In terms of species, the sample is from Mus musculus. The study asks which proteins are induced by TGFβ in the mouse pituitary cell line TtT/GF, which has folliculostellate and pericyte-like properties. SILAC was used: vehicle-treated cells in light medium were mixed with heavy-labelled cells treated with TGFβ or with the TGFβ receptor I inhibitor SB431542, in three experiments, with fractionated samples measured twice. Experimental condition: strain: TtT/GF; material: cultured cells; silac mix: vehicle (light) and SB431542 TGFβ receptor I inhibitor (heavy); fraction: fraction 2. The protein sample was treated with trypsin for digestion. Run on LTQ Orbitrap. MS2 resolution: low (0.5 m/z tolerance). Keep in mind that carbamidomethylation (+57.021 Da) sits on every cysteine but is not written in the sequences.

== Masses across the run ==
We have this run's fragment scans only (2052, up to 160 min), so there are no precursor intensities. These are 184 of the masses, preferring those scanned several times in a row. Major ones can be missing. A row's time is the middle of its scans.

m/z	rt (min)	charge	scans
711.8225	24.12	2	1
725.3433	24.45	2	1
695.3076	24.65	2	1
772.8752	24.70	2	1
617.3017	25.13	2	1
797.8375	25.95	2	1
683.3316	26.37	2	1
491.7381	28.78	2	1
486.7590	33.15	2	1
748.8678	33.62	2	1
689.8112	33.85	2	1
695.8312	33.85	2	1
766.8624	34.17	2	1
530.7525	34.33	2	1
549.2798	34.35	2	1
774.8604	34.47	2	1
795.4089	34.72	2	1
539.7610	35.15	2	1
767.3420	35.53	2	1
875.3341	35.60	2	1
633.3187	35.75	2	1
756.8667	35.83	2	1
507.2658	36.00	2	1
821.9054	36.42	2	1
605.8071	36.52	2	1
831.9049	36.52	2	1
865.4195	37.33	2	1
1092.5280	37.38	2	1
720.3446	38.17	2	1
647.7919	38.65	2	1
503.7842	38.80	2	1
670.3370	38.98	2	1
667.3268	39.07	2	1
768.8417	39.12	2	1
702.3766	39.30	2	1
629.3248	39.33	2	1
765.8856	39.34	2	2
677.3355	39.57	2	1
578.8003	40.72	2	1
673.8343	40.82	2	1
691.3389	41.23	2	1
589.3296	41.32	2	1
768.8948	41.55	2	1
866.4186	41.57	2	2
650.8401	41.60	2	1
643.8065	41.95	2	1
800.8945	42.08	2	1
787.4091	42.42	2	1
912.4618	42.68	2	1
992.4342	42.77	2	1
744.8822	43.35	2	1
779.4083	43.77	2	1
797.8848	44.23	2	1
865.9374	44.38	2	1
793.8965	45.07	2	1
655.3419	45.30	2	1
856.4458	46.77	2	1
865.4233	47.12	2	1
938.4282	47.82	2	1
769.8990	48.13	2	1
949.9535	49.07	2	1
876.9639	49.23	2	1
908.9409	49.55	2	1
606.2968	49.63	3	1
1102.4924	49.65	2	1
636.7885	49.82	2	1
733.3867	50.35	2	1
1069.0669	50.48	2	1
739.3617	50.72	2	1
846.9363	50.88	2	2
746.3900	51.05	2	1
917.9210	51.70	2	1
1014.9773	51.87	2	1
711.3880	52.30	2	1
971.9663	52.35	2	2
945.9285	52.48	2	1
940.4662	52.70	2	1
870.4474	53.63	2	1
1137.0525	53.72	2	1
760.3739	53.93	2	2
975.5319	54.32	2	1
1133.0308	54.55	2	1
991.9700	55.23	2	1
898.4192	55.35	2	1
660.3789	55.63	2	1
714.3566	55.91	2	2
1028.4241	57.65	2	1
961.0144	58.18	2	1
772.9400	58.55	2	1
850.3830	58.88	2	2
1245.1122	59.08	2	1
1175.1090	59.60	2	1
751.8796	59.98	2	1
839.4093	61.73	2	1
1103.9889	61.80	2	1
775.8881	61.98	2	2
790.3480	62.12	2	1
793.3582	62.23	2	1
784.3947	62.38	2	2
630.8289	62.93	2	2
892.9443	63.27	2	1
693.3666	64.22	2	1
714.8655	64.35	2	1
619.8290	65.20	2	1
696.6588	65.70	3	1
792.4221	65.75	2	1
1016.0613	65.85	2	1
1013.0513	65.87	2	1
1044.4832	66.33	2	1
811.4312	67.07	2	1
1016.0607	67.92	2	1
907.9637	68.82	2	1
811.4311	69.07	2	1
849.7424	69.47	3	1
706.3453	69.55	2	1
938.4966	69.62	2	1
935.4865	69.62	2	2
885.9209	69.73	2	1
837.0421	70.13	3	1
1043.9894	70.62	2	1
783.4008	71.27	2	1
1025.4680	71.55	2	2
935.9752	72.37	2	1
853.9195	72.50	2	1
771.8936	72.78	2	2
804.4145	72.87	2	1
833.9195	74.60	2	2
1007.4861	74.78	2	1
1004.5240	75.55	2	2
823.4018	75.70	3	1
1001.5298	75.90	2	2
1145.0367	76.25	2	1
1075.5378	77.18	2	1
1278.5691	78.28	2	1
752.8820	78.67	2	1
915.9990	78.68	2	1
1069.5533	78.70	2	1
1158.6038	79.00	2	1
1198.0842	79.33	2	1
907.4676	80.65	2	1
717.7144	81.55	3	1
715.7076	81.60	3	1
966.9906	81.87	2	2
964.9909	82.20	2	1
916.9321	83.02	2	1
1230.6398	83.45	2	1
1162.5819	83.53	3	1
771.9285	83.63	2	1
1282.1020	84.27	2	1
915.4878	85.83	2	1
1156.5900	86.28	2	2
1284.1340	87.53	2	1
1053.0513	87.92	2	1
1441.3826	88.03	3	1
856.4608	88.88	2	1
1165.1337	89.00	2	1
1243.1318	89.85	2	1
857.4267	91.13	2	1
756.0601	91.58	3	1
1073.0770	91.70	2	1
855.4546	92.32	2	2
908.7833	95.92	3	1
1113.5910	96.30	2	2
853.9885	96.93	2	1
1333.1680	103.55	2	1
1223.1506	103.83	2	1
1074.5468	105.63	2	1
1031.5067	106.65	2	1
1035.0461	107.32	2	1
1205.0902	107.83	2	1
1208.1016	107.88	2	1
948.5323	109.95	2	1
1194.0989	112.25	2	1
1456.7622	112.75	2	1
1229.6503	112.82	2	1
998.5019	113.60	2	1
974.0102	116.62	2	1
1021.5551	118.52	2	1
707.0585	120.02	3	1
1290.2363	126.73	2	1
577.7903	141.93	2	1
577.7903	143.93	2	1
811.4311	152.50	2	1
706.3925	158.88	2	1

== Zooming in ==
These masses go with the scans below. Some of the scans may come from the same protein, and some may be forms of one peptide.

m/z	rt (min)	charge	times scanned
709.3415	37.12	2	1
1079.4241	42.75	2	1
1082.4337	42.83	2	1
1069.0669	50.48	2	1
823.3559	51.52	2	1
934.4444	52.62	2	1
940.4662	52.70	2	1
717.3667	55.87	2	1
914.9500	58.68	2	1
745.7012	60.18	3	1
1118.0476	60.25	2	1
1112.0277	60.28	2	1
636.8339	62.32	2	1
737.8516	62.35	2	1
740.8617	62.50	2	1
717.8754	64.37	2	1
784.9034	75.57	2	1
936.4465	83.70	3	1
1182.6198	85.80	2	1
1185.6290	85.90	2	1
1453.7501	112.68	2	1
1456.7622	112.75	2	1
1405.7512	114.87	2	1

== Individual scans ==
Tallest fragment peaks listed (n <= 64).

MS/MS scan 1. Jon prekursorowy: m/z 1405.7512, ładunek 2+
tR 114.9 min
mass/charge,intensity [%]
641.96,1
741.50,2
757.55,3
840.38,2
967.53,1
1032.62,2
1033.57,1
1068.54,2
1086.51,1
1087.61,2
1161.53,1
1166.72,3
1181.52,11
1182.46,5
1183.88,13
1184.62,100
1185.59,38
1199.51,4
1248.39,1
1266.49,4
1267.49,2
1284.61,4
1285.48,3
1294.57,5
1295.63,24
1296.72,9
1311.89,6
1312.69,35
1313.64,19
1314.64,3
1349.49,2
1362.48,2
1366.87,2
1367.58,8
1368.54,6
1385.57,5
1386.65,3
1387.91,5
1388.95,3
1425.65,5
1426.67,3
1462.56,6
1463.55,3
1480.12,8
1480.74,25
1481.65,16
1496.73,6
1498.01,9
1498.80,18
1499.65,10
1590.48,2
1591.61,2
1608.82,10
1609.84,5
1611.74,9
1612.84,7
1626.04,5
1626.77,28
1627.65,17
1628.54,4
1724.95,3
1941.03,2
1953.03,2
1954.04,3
Call: TISSSLAVVDLIDAIQPGCINYDLVK(+6.02) (confidence 0.90)
Source protein: Plastin-3 (Pls3, Q99K51)
Annotation:
m/z 1184.62: y10
m/z 1185.59: y10 13C
m/z 1312.69: y11
m/z 1626.77: b16
m/z 1480.74: b15-H2O
m/z 1295.63: y11-NH3
m/z 1313.64: y11 13C
m/z 1498.80: b15
m/z 1627.65: b16 13C
m/z 1481.65: b15-H2O 13C
m/z 1181.52: b12-H2O
m/z 1608.82: b16-H2O
m/z 1499.65: b15 13C
m/z 1611.74: y14
m/z 1296.72: y11-NH3 13C
m/z 1367.58: b14-H2O
m/z 1612.84: y14 13C
m/z 1496.73: y13
m/z 1368.54: b14-H2O 13C
m/z 1182.46: b12-H2O 13C
m/z 1294.57: y11-H2O
m/z 1385.57: b14
m/z 1425.65: y12
m/z 1199.51: b12
m/z 1386.65: b14 13C
m/z 1954.04: y17 13C
m/z 757.55: y6
m/z 1426.67: y12 13C
m/z 1724.95: y15
m/z 1314.64: b13
m/z 1087.61: y9
m/z 1953.03: y17
m/z 741.50: b8-H2O
m/z 1068.54: b11-H2O
m/z 1941.03: b19

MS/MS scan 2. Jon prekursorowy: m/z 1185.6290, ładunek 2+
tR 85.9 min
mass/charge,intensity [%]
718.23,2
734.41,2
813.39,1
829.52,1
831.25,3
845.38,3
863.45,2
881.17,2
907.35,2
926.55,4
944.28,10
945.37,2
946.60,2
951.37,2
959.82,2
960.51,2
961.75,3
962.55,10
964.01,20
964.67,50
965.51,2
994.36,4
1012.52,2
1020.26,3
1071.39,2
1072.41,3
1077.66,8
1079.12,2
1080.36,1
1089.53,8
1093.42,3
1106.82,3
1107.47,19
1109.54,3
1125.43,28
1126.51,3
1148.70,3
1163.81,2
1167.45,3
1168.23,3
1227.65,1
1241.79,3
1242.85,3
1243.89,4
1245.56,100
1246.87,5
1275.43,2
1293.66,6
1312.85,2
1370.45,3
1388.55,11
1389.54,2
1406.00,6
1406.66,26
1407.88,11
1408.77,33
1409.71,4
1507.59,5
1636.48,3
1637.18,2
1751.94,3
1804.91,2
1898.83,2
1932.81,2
Call: LLSSAFDEVYPALPSDVQTAIK(+6.02) (confidence 0.99)
Source protein: Importin-5 (Ipo5, Q8BKC5)
Annotation:
m/z 1245.56: y12
m/z 964.67: y9
m/z 1408.77: y13
m/z 1125.43: b10
m/z 1406.66: b13
m/z 1107.47: b10-H2O
m/z 1388.55: b13-H2O
m/z 944.28: b9-H2O
m/z 962.55: b9
m/z 1077.66: y10
m/z 1293.66: b12
m/z 1409.71: y13 13C
m/z 1126.51: b10 13C
m/z 1751.94: y16
m/z 845.38: b8-H2O
m/z 1148.70: y11
m/z 965.51: y9 13C
m/z 734.41: b7
m/z 1389.54: b13-H2O 13C
m/z 863.45: b8
m/z 1804.91: b17
m/z 945.37: b9-H2O 13C

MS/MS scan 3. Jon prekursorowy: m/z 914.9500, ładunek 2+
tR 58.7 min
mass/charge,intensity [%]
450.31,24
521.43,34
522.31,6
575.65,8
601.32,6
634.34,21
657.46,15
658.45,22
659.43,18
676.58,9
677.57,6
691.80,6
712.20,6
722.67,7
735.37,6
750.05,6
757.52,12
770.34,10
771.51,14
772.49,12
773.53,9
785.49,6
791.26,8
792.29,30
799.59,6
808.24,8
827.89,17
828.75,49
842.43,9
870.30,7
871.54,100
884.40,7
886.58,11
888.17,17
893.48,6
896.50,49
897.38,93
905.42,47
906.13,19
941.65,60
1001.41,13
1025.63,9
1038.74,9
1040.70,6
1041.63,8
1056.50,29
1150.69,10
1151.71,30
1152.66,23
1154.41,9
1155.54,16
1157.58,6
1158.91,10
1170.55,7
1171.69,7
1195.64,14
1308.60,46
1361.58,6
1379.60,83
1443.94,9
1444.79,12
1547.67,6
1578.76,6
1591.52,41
Call: GDLVCEVDLGHLAPDGR(+6.02) (confidence 0.99)
Source protein: Prostaglandin reductase-3 (Ptgr3, Q8BGC4)
Annotation:
m/z 1379.60: b13
m/z 941.65: y9
m/z 828.75: y8 or y15++
m/z 1308.60: b12
m/z 1591.52: b15
m/z 521.43: y5
m/z 1056.50: y10
m/z 450.31: y4
m/z 634.34: y6
m/z 906.13: prec-H2O++
m/z 888.17: b8
m/z 1155.54: y11
m/z 1195.64: b11
m/z 771.51: y7
m/z 1001.41: b9
m/z 1444.79: y13
m/z 886.58: y16++
m/z 870.30: b8-H2O
m/z 522.31: y5 13C
m/z 1361.58: b13-H2O

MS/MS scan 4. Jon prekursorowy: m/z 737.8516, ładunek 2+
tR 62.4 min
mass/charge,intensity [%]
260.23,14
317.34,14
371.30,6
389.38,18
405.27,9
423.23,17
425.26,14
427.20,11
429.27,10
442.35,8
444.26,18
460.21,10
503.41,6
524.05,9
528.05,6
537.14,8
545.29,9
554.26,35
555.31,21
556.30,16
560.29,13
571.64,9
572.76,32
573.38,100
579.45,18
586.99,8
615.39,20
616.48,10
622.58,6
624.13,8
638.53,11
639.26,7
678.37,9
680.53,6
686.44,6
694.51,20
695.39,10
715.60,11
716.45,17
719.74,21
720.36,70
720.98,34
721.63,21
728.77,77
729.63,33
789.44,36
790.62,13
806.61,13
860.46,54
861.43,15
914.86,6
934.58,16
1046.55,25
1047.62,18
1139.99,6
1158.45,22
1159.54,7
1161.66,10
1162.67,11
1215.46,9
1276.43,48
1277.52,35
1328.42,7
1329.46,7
Call: VVDDWANDGWGLK (confidence 0.99)
Source protein: Calnexin (Canx, P35564)
Annotation:
m/z 728.77: prec-H2O++
m/z 860.46: y8
m/z 1276.43: y11
m/z 789.44: y7
m/z 1277.52: y11 13C
m/z 1046.55: y9
m/z 1158.45: b10
m/z 615.39: b5
m/z 1047.62: y9 13C
m/z 861.43: y8 13C
m/z 317.34: y3
m/z 260.23: y2
m/z 560.29: y5
m/z 790.62: y7 13C
m/z 616.48: b5 13C
m/z 1161.66: y10
m/z 429.27: b4
m/z 524.05: y9++
m/z 1215.46: b11
m/z 1159.54: b10 13C
m/z 503.41: y4
m/z 686.44: b6

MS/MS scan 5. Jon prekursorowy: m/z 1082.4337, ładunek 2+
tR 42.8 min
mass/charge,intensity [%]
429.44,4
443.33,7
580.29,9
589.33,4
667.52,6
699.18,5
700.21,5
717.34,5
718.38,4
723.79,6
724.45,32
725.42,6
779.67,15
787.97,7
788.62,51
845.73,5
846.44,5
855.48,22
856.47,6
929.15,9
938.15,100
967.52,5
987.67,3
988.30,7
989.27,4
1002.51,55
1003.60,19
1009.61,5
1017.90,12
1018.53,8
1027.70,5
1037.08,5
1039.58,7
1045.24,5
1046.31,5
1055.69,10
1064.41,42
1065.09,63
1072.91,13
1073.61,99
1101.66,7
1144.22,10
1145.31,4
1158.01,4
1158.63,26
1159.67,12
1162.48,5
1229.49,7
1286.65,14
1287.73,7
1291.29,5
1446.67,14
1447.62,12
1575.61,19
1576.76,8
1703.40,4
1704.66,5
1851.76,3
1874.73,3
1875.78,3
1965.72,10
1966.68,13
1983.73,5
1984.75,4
Call: ECPSDECGAGVFMGSHFDR(+6.02) (confidence 0.99)
Source protein: Ubiquitin-ribosomal protein eS31 fusion protein (Rps27a, P62983)
Annotation:
m/z 938.15: y17++
m/z 1073.61: prec-H2O++
m/z 1002.51: y8
m/z 788.62: y14++
m/z 724.45: y6
m/z 1158.63: y10
m/z 855.48: y7
m/z 1575.61: y14
m/z 1003.60: y8 13C
m/z 779.67: y14-H2O++
m/z 1446.67: y13
m/z 1286.65: y12
m/z 1966.68: b18-H2O 13C
m/z 1447.62: y13 13C
m/z 1159.67: y10 13C
m/z 1017.90: y18++
m/z 1965.72: b18-H2O
m/z 929.15: y17-H2O++
m/z 580.29: y4
m/z 1576.76: y14 13C
m/z 443.33: y3
m/z 988.30: b9-H2O
m/z 1229.49: y11
m/z 1101.66: y9
m/z 1287.73: y12 13C
m/z 723.79: y13++
m/z 725.42: y6 13C
m/z 856.47: y7 13C
m/z 667.52: y5
m/z 1162.48: b11
m/z 700.21: b6-H2O
m/z 1045.24: b10-H2O
m/z 1983.73: b18
m/z 1704.66: b16-NH3
m/z 989.27: b9-H2O 13C
m/z 1984.75: b18 13C
m/z 589.33: b5
m/z 1875.78: y17 13C
m/z 1851.76: b17-NH3
m/z 1874.73: y17

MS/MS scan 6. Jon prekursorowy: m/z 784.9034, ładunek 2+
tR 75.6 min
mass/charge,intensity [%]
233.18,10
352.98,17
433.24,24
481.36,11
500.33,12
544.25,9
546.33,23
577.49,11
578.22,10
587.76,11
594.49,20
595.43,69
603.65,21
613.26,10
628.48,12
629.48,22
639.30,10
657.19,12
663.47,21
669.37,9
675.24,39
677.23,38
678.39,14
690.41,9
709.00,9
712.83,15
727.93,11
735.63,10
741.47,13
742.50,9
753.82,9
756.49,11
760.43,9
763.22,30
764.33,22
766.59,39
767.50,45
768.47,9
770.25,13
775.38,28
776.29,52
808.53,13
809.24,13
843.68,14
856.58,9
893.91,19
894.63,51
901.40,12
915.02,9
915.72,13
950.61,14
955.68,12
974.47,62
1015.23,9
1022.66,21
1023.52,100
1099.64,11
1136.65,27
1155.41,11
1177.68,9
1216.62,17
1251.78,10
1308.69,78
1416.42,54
Call: FLGDIEIWNQAEK(+6.02) (confidence 0.99)
Source protein: Threonine--tRNA ligase 1, cytoplasmic (Tars1, Q9D0R2)
Annotation:
m/z 1023.52: y8
m/z 1308.69: y11
m/z 595.43: y5
m/z 974.47: b8
m/z 776.29: prec-H2O++
m/z 894.63: y7
m/z 675.24: b6
m/z 1136.65: y9
m/z 433.24: b4
m/z 546.33: b5
m/z 1216.62: b10
m/z 481.36: y4
m/z 233.18: a2
m/z 1251.78: y10
m/z 760.43: a7

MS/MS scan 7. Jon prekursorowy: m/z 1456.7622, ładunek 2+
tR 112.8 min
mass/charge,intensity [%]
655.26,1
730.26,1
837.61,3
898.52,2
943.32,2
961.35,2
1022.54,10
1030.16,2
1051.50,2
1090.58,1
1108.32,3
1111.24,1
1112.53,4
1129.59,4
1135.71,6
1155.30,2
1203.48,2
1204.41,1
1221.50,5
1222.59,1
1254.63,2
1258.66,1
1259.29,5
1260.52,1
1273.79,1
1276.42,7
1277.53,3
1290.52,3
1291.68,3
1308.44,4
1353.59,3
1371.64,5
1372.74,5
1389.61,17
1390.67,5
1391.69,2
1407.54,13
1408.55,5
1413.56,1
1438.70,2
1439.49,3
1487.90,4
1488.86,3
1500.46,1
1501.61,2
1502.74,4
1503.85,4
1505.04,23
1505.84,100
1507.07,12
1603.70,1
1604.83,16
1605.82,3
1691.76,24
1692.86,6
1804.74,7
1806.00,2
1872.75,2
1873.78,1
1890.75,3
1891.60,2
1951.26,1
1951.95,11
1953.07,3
Call: GLYGINEDVFLSVPCILGQNGISDVVK(+6.02) (confidence 0.90)
Source protein: L-lactate dehydrogenase A chain (Ldha, P06151)
Annotation:
m/z 1505.84: y14
m/z 1691.76: y16
m/z 1389.61: b13-H2O
m/z 1604.83: y15
m/z 1407.54: b13
m/z 1951.95: y18
m/z 1022.54: y10
m/z 1804.74: y17
m/z 1692.86: y16 13C
m/z 1135.71: y11
m/z 1371.64: y25++
m/z 1221.50: b11
m/z 1308.44: b12
m/z 1890.75: b17
m/z 1605.82: y15 13C
m/z 1291.68: b12-NH3
m/z 1290.52: b12-H2O
m/z 1953.07: y18 13C
m/z 1108.32: b10
m/z 943.32: b9-H2O
m/z 1203.48: b11-H2O
m/z 1891.60: b17 13C
m/z 961.35: b9
m/z 1222.59: b11 13C

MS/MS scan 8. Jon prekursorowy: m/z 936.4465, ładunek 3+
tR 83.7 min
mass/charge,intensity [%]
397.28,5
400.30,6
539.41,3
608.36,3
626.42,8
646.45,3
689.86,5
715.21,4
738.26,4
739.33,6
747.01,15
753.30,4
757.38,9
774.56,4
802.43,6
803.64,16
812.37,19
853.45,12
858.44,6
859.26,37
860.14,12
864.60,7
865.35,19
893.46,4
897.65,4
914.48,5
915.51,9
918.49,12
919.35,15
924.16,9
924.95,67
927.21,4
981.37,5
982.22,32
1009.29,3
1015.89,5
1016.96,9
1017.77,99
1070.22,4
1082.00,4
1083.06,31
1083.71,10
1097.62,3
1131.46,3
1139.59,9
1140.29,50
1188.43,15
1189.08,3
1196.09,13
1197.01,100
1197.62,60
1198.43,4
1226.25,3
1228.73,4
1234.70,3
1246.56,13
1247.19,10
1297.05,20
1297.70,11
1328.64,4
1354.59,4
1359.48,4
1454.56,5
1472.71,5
Call: VDTVNNMADELINSGHSDAATIAEWK(+6.02) (confidence 0.99)
Source protein: Spectrin beta chain, non-erythrocytic 1 (Sptbn1, Q62261)
Annotation:
m/z 1197.01: y22++
m/z 1017.77: y19++
m/z 924.95: y17++
m/z 1140.29: y21++
m/z 982.22: y18++
m/z 1083.06: y20++
m/z 1297.05: y24++
m/z 865.35: y24+++
m/z 803.64: y15++
m/z 747.01: y14++
m/z 1188.43: y22-H2O++ or y22-NH3++
m/z 1246.56: y23++
m/z 915.51: y17-H2O++
m/z 757.38: b7-NH3
m/z 689.86: y13++
m/z 397.28: b4-H2O
m/z 753.30: y6
m/z 1354.59: y25++
m/z 1097.62: y10
m/z 1234.70: y11
m/z 646.45: y12++
m/z 539.41: y4

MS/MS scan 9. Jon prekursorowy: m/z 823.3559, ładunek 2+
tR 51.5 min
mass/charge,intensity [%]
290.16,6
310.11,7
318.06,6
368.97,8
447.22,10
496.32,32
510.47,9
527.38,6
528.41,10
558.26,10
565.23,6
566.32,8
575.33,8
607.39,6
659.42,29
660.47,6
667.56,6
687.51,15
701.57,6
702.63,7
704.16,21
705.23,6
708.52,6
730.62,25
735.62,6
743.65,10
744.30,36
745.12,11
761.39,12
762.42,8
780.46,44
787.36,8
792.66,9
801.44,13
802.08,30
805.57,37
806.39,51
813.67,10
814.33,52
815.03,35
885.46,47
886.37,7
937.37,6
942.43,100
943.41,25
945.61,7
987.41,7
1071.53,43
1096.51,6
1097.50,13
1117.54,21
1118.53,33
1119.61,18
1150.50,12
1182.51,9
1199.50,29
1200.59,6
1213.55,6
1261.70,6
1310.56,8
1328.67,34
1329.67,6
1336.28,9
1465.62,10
Call: WMEQEGPEYWER(+6.02) (confidence 0.99)
Source protein: H-2 class I histocompatibility antigen, Q10 alpha chain (H2-Q10, P01898) (or a close relative)
Annotation:
m/z 942.43: y7
m/z 814.33: prec-H2O++
m/z 885.46: y6
m/z 1071.53: y8
m/z 744.30: b6-NH3
m/z 1328.67: y10
m/z 496.32: y3
m/z 659.42: y4
m/z 1199.50: y9
m/z 943.41: y7 13C
m/z 730.62: y11++
m/z 1150.50: b9
m/z 761.39: b6
m/z 745.12: b6-NH3 13C
m/z 447.22: b3
m/z 558.26: b4-NH3
m/z 1465.62: b11
m/z 1182.51: y9-NH3
m/z 575.33: b4
m/z 1310.56: y10-H2O
m/z 886.37: y6 13C
m/z 310.11: y2
m/z 987.41: b8
m/z 527.38: y8-H2O++
m/z 1329.67: y10 13C
m/z 318.06: b2
m/z 660.47: y4 13C
m/z 1200.59: y9 13C
m/z 290.16: a2

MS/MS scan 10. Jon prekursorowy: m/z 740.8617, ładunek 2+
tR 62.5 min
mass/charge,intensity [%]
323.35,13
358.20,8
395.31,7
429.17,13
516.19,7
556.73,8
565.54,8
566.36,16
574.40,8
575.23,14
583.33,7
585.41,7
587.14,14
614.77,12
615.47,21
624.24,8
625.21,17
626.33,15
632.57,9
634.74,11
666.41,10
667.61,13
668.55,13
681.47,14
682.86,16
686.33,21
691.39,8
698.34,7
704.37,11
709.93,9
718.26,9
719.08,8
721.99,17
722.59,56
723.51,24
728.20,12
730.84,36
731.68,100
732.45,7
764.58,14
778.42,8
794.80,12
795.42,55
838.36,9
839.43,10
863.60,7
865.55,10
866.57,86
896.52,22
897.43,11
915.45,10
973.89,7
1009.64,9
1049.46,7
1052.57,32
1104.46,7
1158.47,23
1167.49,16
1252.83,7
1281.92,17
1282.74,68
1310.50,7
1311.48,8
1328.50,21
Compared with scan 4, the neutral mass is about 6.02 Da heavier. Recurring here: that scan's b4, b5, b6 and b10. Shifted by that mass: that scan's y3 to 323.35, y5 to 566.36, y7 to 795.42, y8 to 866.57, y9 to 1052.57.
Call: VVDDWANDGWGLK(+6.02) (confidence 0.99)
Source protein: Calnexin (Canx, P35564)
Annotation:
m/z 731.68: prec-H2O++
m/z 866.57: y8
m/z 1282.74: y11
m/z 795.42: y7
m/z 1052.57: y9
m/z 1158.47: b10
m/z 686.33: b6
m/z 615.47: b5
m/z 1328.50: b12
m/z 1167.49: y10
m/z 566.36: y5
m/z 681.47: y6
m/z 323.35: y3
m/z 429.17: b4
m/z 915.45: b8
m/z 1311.48: b12-NH3
m/z 778.42: y7-NH3
m/z 691.39: y12++
m/z 1310.50: b12-H2O

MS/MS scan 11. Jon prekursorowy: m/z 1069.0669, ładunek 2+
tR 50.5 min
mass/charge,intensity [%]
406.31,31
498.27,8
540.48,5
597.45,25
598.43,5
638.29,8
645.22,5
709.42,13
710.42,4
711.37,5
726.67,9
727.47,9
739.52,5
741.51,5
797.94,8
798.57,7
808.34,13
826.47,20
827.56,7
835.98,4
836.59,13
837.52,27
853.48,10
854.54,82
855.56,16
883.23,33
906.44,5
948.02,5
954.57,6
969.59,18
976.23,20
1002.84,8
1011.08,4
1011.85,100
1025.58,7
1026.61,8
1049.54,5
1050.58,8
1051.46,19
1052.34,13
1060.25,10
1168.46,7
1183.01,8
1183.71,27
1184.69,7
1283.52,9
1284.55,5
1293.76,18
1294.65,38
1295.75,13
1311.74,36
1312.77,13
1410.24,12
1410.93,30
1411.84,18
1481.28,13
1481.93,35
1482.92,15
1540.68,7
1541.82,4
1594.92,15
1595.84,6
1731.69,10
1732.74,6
Call: DAGEGLLAVQITDQEGK(+6.02)PQR(+6.02) (confidence 0.99)
Source protein: Filamin-B (Flnb, Q80X90)
Annotation:
m/z 1011.85: y19++
m/z 854.54: y7
m/z 1311.74: y11
m/z 1481.93: y13
m/z 883.23: y16++
m/z 406.31: y3
m/z 1410.93: y12
m/z 1183.71: y10
m/z 837.52: y7-NH3
m/z 597.45: y5
m/z 976.23: y18++
m/z 826.47: b9
m/z 969.59: y8
m/z 1293.76: y11-H2O
m/z 855.56: y7 13C
m/z 1482.92: y13 13C
m/z 1594.92: y14
m/z 836.59: y7-H2O
m/z 1312.77: y11 13C
m/z 808.34: b9-H2O
m/z 709.42: b8-H2O or y6-NH3
m/z 1060.25: prec-H2O++
m/z 726.67: y6
m/z 727.47: b8
m/z 1002.84: y19-H2O++
m/z 1050.58: b11-NH3
m/z 638.29: b7-H2O
m/z 797.94: y14++
m/z 1540.68: b15
m/z 827.56: b9 13C
m/z 1184.69: y10 13C
m/z 798.57: a9
m/z 954.57: b10
m/z 1595.84: y14 13C
m/z 741.51: y13++
m/z 598.43: y5 13C
m/z 1049.54: b11-H2O
m/z 540.48: y4
m/z 1541.82: b15 13C

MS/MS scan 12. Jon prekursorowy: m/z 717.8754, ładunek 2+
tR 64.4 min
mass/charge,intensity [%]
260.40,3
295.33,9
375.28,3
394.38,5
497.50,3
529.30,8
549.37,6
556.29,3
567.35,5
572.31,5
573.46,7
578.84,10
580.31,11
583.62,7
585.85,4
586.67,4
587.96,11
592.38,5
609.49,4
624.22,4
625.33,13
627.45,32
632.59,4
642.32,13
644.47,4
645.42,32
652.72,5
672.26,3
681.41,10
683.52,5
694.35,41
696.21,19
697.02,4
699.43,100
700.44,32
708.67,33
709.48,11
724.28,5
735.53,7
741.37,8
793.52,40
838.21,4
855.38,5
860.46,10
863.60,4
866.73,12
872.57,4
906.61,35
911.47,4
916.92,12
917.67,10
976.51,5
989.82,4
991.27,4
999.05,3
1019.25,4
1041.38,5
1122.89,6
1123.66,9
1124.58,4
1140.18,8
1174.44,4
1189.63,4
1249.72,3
Call: ANDDIIVNWVNR(+6.02) (confidence 0.99)
Source protein: Plastin-3 (Pls3, Q99K51)
Annotation:
m/z 694.35: y5
m/z 793.52: y6
m/z 906.61: y7
m/z 708.67: prec-H2O++
m/z 625.33: b6-NH3 or y10++
m/z 642.32: b6
m/z 580.31: y4
m/z 1123.66: b10-NH3
m/z 295.33: y2
m/z 741.37: b7
m/z 529.30: b5
m/z 394.38: y3
m/z 724.28: b7-NH3
m/z 1041.38: b9
m/z 855.38: b8
m/z 624.22: b6-H2O
m/z 1124.58: b10-NH3 13C
m/z 1249.72: y10

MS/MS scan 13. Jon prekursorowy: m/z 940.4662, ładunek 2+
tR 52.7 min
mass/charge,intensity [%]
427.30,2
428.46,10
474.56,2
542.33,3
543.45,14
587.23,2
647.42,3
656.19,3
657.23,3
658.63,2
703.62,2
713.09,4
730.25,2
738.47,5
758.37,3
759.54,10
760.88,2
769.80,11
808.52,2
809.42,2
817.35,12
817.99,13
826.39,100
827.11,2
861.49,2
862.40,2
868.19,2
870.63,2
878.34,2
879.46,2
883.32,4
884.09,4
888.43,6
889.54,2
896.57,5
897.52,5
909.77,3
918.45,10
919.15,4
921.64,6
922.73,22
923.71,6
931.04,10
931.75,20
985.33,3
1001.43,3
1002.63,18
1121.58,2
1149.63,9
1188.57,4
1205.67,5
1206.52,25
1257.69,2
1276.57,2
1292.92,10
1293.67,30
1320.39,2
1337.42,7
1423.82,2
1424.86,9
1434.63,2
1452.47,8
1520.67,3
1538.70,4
Call: IDINMSGFNETDDLK(+6.02)R(+6.02) (confidence 0.99)
Source protein: Plastin-3 (Pls3, Q99K51)
Annotation:
m/z 826.39: y14++
m/z 1293.67: y11
m/z 1206.52: y10
m/z 931.75: prec-H2O++
m/z 1002.63: y8
m/z 543.45: y4
m/z 817.35: y14-H2O++
m/z 769.80: y13++
m/z 759.54: y6
m/z 428.46: y3
m/z 1149.63: y9
m/z 1424.86: y12
m/z 1452.47: b13
m/z 1337.42: b12
m/z 888.43: y7
m/z 1205.67: b11-NH3
m/z 1538.70: y13
m/z 1188.57: y10-H2O
m/z 656.19: b6-H2O
m/z 647.42: y11++
m/z 1520.67: y13-H2O
m/z 587.23: b5
m/z 861.49: b8-NH3
m/z 889.54: y7 13C
m/z 1121.58: b10
m/z 1276.57: y11-NH3
m/z 1434.63: b13-H2O
m/z 878.34: b8
m/z 870.63: y7-H2O

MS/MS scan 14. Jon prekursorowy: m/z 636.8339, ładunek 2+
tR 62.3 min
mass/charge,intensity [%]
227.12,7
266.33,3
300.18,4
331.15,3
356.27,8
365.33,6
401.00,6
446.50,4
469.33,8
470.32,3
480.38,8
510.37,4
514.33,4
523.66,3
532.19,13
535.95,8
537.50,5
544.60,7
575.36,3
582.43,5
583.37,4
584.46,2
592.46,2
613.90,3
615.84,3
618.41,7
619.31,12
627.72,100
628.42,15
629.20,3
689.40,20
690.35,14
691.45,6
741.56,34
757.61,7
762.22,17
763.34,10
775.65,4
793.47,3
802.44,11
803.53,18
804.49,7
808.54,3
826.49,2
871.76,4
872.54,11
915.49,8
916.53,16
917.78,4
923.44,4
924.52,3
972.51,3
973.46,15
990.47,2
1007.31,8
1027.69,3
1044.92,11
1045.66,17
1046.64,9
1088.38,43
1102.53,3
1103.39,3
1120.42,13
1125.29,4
Call: ALDTMNFDVIK(+6.02) (confidence 0.99)
Source protein: Polyadenylate-binding protein 1 (Pabpc1, P29341)
Annotation:
m/z 627.72: prec-H2O++
m/z 1088.38: y9
m/z 741.56: y6
m/z 973.46: y8
m/z 532.19: b5
m/z 1120.42: b10
m/z 872.54: y7
m/z 480.38: y4
m/z 1007.31: b9
m/z 365.33: y3
m/z 514.33: b5-H2O
m/z 300.18: b3
m/z 793.47: b7
m/z 1103.39: b10-NH3
m/z 1102.53: b10-H2O
m/z 266.33: y2
m/z 990.47: b9-NH3

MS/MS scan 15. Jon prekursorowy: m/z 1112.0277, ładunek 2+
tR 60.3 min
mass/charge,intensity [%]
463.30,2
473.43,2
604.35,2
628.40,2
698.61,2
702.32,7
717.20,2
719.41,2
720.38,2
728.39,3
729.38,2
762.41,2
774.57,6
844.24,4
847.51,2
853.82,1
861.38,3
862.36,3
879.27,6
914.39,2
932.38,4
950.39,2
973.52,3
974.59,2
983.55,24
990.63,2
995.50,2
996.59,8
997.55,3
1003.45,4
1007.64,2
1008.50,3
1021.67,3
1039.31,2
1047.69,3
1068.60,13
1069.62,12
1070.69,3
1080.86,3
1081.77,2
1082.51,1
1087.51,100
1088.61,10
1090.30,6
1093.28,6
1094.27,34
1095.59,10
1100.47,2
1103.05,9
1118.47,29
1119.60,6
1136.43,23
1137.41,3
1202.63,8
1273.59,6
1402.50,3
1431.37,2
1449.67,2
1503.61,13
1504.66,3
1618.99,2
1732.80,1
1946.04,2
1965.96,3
Call: EKPSYDTEADPSEGLMNVLK (confidence 0.99)
Source protein: Calcyclin-binding protein (Cacybp, Q9CXW3)
Annotation:
m/z 1087.51: y10
m/z 1118.47: b10-H2O
m/z 983.55: y18++
m/z 1136.43: b10
m/z 1503.61: y14
m/z 1088.61: y10 13C
m/z 1103.05: prec-H2O++
m/z 1202.63: y11
m/z 702.32: b6-H2O
m/z 1119.60: b10-H2O 13C
m/z 1273.59: y12
m/z 774.57: y7
m/z 1003.45: b9-H2O
m/z 932.38: b8-H2O
m/z 1047.69: y19++
m/z 1965.96: y18
m/z 1402.50: y13
m/z 1504.66: y14 13C
m/z 1137.41: b10 13C
m/z 973.52: y9-NH3
m/z 628.40: y12-H2O++
m/z 1431.37: b13-H2O
m/z 604.35: y5
m/z 717.20: y6
m/z 950.39: b8
m/z 974.59: y9-NH3 13C

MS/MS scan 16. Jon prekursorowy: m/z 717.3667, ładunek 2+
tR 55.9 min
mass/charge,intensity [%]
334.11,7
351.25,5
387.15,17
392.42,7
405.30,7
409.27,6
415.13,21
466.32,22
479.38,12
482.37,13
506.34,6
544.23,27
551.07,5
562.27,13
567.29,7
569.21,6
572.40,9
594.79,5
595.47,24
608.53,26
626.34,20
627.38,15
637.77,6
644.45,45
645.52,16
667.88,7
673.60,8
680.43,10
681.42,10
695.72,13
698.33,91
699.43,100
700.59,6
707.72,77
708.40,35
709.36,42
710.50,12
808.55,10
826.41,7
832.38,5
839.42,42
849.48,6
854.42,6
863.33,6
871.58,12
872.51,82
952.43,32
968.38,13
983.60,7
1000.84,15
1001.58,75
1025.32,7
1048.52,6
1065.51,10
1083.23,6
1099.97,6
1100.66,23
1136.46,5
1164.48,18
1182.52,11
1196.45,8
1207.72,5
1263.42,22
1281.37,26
Call: EGFVEYTEQVVK(+6.02) (confidence 0.99)
Source protein: Importin-5 (Ipo5, Q8BKC5) (or a close relative)
Annotation:
m/z 872.51: y7
m/z 1001.58: y8
m/z 709.36: y6
m/z 708.40: prec-H2O++
m/z 544.23: b5-H2O
m/z 608.53: y5
m/z 1100.66: y9
m/z 415.13: b4-H2O
m/z 1164.48: b10-H2O
m/z 562.27: b5
m/z 479.38: y4
m/z 710.50: y6 13C
m/z 1182.52: b10
m/z 1065.51: b9-H2O
m/z 983.60: y8-H2O
m/z 334.11: b3
m/z 826.41: b7
m/z 405.30: a4
m/z 854.42: y7-H2O
m/z 551.07: y9++
m/z 351.25: y3

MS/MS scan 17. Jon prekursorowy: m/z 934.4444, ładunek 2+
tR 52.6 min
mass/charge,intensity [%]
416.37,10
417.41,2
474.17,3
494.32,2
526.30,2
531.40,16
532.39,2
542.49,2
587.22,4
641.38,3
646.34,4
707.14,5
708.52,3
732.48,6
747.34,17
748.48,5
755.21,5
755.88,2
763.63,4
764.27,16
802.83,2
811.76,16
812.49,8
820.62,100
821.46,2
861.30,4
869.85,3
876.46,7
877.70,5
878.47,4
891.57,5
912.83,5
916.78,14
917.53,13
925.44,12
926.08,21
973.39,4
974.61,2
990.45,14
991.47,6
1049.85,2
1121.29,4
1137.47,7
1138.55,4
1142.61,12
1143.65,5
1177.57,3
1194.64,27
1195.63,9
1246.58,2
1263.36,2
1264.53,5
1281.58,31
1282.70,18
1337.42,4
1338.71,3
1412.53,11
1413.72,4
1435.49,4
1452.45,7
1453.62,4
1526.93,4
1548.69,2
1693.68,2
Against scan 13, the neutral mass is about 12.04 Da lighter. Recurring here: scan 13's b5, b10, b12 and b13. Moved by the same mass: scan 13's y3 to 416.37, y4 to 531.40, y6 to 747.34, y7 to 876.46, y8 to 990.45.
Call: IDINMSGFNETDDLKR (confidence 0.99)
Source protein: Plastin-3 (Pls3, Q99K51)
Annotation:
m/z 820.62: y14++
m/z 1281.58: y11
m/z 1194.64: y10
m/z 1282.70: y11 13C
m/z 747.34: y6
m/z 811.76: y14-H2O++ or y14-NH3++
m/z 764.27: y13++
m/z 531.40: y4
m/z 990.45: y8
m/z 925.44: prec-H2O++
m/z 1412.53: y12
m/z 416.37: y3
m/z 1195.63: y10 13C
m/z 1137.47: y9
m/z 1452.45: b13
m/z 876.46: y7
m/z 991.47: y8 13C
m/z 1264.53: y11-NH3
m/z 748.48: y6 13C
m/z 1337.42: b12
m/z 1453.62: b13 13C
m/z 1413.72: y12 13C
m/z 1138.55: y9 13C
m/z 1121.29: b10
m/z 973.39: y8-NH3
m/z 861.30: b8-NH3
m/z 587.22: b5
m/z 1435.49: b13-NH3
m/z 1177.57: y10-NH3
m/z 641.38: y11++
m/z 417.41: y3 13C
m/z 532.39: y4 13C
m/z 1693.68: b15
m/z 1548.69: b14-NH3

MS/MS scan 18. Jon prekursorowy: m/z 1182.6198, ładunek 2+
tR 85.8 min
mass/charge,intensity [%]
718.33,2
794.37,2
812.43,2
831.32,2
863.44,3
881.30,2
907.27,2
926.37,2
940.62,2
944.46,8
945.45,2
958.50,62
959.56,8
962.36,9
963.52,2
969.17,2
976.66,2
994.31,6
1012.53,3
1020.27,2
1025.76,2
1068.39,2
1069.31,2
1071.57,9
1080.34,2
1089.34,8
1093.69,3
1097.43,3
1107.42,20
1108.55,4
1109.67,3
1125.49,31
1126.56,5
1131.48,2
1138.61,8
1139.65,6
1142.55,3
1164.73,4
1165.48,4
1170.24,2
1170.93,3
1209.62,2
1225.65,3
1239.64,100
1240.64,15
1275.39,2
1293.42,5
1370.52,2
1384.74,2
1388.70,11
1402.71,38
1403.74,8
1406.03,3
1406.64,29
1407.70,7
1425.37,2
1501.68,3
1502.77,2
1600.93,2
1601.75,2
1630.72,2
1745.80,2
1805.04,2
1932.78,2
Relative to scan 2, this peptide measures about 6.02 Da lighter. Shared peaks include scan 2's b8, b9, b10 and b13. Moved by the same mass: scan 2's y9 to 958.50, y10 to 1071.57, y11 to 1142.55, y12 to 1239.64, y13 to 1402.71.
Call: LLSSAFDEVYPALPSDVQTAIK (confidence 0.99)
Source protein: Importin-5 (Ipo5, Q8BKC5)
Annotation:
m/z 1239.64: y12
m/z 958.50: y9
m/z 1402.71: y13
m/z 1125.49: b10
m/z 1406.64: b13
m/z 1107.42: b10-H2O
m/z 1240.64: y12 13C
m/z 1388.70: b13-H2O
m/z 962.36: b9
m/z 1071.57: y10
m/z 944.46: b9-H2O
m/z 959.56: y9 13C
m/z 1403.74: y13 13C
m/z 1407.70: b13 13C
m/z 1126.56: b10 13C
m/z 1108.55: b10-H2O 13C
m/z 1501.68: y14
m/z 863.44: b8
m/z 1097.43: a10
m/z 1142.55: y11
m/z 1630.72: y15
m/z 1502.77: y14 13C
m/z 963.52: b9 13C
m/z 945.45: b9-H2O 13C
m/z 1384.74: y13-H2O

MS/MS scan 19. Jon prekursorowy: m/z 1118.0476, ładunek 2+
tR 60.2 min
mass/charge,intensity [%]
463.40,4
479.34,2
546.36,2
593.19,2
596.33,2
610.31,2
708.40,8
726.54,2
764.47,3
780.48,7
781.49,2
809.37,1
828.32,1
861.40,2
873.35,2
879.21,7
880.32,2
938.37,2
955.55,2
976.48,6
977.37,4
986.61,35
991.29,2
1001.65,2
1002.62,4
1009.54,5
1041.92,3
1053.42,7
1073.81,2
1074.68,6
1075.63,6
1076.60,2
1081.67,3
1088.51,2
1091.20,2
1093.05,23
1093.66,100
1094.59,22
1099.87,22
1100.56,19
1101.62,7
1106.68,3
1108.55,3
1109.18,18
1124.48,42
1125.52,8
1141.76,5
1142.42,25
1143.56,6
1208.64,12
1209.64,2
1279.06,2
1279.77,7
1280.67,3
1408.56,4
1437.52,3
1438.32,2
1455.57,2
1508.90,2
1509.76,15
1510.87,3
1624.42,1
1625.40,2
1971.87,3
Call: EK(+6.02)PSYDTEADPSEGLMNVLK(+6.02) (confidence 0.99)
Source protein: Calcyclin-binding protein (Cacybp, Q9CXW3)
Annotation:
m/z 1093.66: y10
m/z 1124.48: b10-H2O
m/z 986.61: y18++
m/z 1142.42: b10
m/z 1094.59: y10 13C
m/z 1109.18: prec-H2O++
m/z 1509.76: y14
m/z 1208.64: y11
m/z 708.40: b6-H2O
m/z 1279.77: y12
m/z 780.48: y7
m/z 1143.56: b10 13C
m/z 1009.54: b9-H2O
m/z 1510.87: y14 13C
m/z 1280.67: y12 13C
m/z 1437.52: b13-H2O
m/z 1971.87: y18
m/z 610.31: y5
m/z 1455.57: b13
m/z 938.37: b8-H2O
m/z 726.54: b6
m/z 781.49: y7 13C
m/z 1209.64: y11 13C
m/z 479.34: y4
m/z 809.37: b7-H2O

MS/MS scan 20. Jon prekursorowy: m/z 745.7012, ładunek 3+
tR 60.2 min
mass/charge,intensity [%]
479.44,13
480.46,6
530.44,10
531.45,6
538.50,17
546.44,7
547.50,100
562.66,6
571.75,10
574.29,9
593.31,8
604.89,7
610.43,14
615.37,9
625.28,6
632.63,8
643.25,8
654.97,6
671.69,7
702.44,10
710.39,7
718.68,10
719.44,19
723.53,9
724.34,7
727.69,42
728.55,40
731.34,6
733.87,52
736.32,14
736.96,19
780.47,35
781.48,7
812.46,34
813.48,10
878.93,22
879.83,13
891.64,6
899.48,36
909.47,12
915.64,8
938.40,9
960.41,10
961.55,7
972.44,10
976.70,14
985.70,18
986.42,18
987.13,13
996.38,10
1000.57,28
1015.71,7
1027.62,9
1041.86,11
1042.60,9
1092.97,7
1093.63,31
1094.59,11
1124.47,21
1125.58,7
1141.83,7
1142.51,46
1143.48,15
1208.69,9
The same neutral mass as scan 19, at another charge and at about the same time. The peaks in common include that scan's b10, y4, y5, y7, y10, y11 and y18++.
Call: EK(+6.02)PSYDTEADPSEGLMNVLK(+6.02) (confidence 0.99)
Source protein: Calcyclin-binding protein (Cacybp, Q9CXW3)
Annotation:
m/z 547.50: y10++
m/z 1142.51: b10
m/z 780.47: y7
m/z 1093.63: y10
m/z 878.93: b16++
m/z 1124.47: b10-H2O
m/z 719.44: b13-H2O++
m/z 986.42: y18++
m/z 985.70: b18++
m/z 538.50: y10-H2O++
m/z 1143.48: b10 13C
m/z 610.43: y5
m/z 479.44: y4
m/z 909.47: y8
m/z 1041.86: b19++
m/z 1094.59: y10 13C
m/z 571.75: b10++
m/z 938.40: b8-H2O or y17++
m/z 723.53: y6
m/z 1027.62: b9
m/z 1208.69: y11
m/z 593.31: b5-H2O or y5-NH3
m/z 604.89: y11++
m/z 1125.58: b10-H2O 13C
m/z 781.48: y7 13C
m/z 654.97: b12-H2O++

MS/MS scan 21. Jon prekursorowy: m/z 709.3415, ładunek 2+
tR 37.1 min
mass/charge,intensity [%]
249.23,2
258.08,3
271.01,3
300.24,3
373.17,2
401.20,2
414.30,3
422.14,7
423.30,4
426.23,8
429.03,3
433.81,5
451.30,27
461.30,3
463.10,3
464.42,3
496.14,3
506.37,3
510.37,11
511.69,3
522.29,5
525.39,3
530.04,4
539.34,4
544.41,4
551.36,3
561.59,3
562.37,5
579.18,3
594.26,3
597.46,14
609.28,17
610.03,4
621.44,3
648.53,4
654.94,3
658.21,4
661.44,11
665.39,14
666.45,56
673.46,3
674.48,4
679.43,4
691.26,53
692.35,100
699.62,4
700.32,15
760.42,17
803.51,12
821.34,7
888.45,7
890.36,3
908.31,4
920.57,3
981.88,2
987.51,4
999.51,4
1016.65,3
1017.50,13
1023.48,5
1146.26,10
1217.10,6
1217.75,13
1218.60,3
Call: SIAEEQYSDLEK(+6.02) (confidence 0.99)
Source protein: Rho-associated protein kinase 2 (Rock2, P70336)
Annotation:
m/z 760.42: y6
m/z 609.28: y10++
m/z 700.32: prec-H2O++
m/z 597.46: y5
m/z 1217.75: y10
m/z 1017.50: y8
m/z 803.51: b7-H2O
m/z 510.37: y4
m/z 1146.26: y9
m/z 888.45: y7
m/z 821.34: b7
m/z 1023.48: b9
m/z 908.31: b8
m/z 999.51: y8-H2O
m/z 658.21: b6
m/z 1218.60: y10 13C
m/z 890.36: b8-H2O
m/z 401.20: b4
m/z 373.17: a4

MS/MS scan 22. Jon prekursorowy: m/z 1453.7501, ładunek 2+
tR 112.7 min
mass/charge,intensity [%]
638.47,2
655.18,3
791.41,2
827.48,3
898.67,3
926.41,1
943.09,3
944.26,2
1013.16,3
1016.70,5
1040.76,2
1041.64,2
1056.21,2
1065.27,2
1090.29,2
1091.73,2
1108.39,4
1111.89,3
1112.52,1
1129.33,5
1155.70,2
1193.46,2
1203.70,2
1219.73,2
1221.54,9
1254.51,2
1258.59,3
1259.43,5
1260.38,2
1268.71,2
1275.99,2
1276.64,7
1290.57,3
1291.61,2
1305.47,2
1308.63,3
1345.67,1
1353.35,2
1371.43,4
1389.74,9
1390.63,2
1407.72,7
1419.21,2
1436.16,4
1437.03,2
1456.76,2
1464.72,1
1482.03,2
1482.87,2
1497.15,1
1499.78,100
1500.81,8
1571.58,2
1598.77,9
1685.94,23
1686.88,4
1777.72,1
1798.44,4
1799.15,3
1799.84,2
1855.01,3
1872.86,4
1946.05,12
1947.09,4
Relative to scan 7, the neutral mass is about 6.02 Da lighter. The peaks in common include scan 7's b10, b11, b12 and b13. Moved by the same mass: that scan's y10 to 1016.70, y14 to 1499.78, y15 to 1598.77, y16 to 1685.94, y17 to 1799.15.
Call: GLYGINEDVFLSVPCILGQNGISDVVK (confidence 0.90)
Source protein: L-lactate dehydrogenase A chain (Ldha, P06151)
Annotation:
m/z 1499.78: y14
m/z 1685.94: y16
m/z 1946.05: y18
m/z 1221.54: b11
m/z 1598.77: y15
m/z 1389.74: b13-H2O
m/z 1500.81: y14 13C
m/z 1407.72: b13
m/z 1016.70: y10
m/z 1872.86: b17-H2O
m/z 1947.09: y18 13C
m/z 1108.39: b10
m/z 1686.88: y16 13C
m/z 1799.15: y17
m/z 1308.63: b12
m/z 1258.59: y23++
m/z 1290.57: b12-H2O

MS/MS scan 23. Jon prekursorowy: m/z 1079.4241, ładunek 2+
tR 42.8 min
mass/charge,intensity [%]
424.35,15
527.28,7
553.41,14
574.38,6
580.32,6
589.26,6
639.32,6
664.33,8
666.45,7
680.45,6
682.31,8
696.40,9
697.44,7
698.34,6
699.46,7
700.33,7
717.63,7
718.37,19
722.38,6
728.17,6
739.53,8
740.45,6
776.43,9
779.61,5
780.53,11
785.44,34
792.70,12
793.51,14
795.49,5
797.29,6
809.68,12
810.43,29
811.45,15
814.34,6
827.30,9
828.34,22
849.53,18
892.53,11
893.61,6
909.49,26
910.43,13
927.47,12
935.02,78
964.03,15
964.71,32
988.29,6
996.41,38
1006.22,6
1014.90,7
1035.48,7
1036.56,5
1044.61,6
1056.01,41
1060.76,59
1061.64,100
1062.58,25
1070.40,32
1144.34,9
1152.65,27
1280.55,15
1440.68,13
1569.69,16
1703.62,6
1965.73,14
Against scan 5, the neutral mass is about 6.02 Da lighter. The peaks in common include that scan's b5. Moved by the same mass: scan 5's y4 to 574.38, y7 to 849.53, y8 to 996.41, y10 to 1152.65, y12 to 1280.55.
Call: ECPSDECGAGVFMGSHFDR (confidence 0.99)
Source protein: Ubiquitin-ribosomal protein eS31 fusion protein (Rps27a, P62983)
Annotation:
m/z 935.02: y17++ or b17++
m/z 996.41: y8
m/z 785.44: y14++
m/z 1070.40: prec-H2O++
m/z 1152.65: y10
m/z 718.37: y6 or b6
m/z 849.53: y7
m/z 1569.69: y14
m/z 1280.55: y12
m/z 1965.73: b18-H2O
m/z 1440.68: y13
m/z 1144.34: b11-H2O
m/z 776.43: y14-H2O++
m/z 1014.90: y18++
m/z 1035.48: a10
m/z 574.38: y4
m/z 589.26: b5
m/z 988.29: b9-H2O
m/z 1703.62: b16-H2O

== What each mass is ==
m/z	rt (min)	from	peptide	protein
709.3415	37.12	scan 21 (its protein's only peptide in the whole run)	SIAEEQYSDLEK(+6.02)	Rock2 (rests on one peptide)
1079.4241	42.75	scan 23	ECPSDECGAGVFMGSHFDR	Rps27a
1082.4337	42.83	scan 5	ECPSDECGAGVFMGSHFDR(+6.02)	Rps27a
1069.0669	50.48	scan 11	DAGEGLLAVQITDQEGK(+6.02)PQR(+6.02)	Flnb
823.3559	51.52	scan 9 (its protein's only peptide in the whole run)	WMEQEGPEYWER(+6.02)	H2-Q10 (or a close relative) (rests on one peptide)
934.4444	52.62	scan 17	IDINMSGFNETDDLKR	Pls3
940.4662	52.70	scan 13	IDINMSGFNETDDLK(+6.02)R(+6.02)	Pls3
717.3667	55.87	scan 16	EGFVEYTEQVVK(+6.02)	Ipo5 (or a close relative)
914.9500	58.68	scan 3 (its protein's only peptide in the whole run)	GDLVCEVDLGHLAPDGR(+6.02)	Ptgr3 (rests on one peptide)
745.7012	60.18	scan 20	EK(+6.02)PSYDTEADPSEGLMNVLK(+6.02)	Cacybp
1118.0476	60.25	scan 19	EK(+6.02)PSYDTEADPSEGLMNVLK(+6.02)	Cacybp
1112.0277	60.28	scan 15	EKPSYDTEADPSEGLMNVLK	Cacybp
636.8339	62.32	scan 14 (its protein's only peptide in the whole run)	ALDTMNFDVIK(+6.02)	Pabpc1 (rests on one peptide)
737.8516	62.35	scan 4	VVDDWANDGWGLK	Canx
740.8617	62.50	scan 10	VVDDWANDGWGLK(+6.02)	Canx
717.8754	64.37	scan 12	ANDDIIVNWVNR(+6.02)	Pls3
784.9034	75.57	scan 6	FLGDIEIWNQAEK(+6.02)	Tars1
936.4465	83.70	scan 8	VDTVNNMADELINSGHSDAATIAEWK(+6.02)	Sptbn1
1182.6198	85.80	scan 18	LLSSAFDEVYPALPSDVQTAIK	Ipo5
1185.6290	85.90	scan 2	LLSSAFDEVYPALPSDVQTAIK(+6.02)	Ipo5
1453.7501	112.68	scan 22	GLYGINEDVFLSVPCILGQNGISDVVK	Ldha
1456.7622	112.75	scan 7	GLYGINEDVFLSVPCILGQNGISDVVK(+6.02)	Ldha
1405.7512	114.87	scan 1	TISSSLAVVDLIDAIQPGCINYDLVK(+6.02)	Pls3

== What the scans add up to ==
- Scans 1, 12, 13 and 17: 3 peptides of Plastin-3 (Pls3, Q99K51). These scans cover residues 321-336, 519-530 and 548-573 of its 630 residues.
- Scans 2, 16 and 18: 2 peptides of Importin-5 (Ipo5, Q8BKC5). These scans cover residues 69-90 and 694-705 of its 1097 residues. 1 of the peptides could also come from a close relative.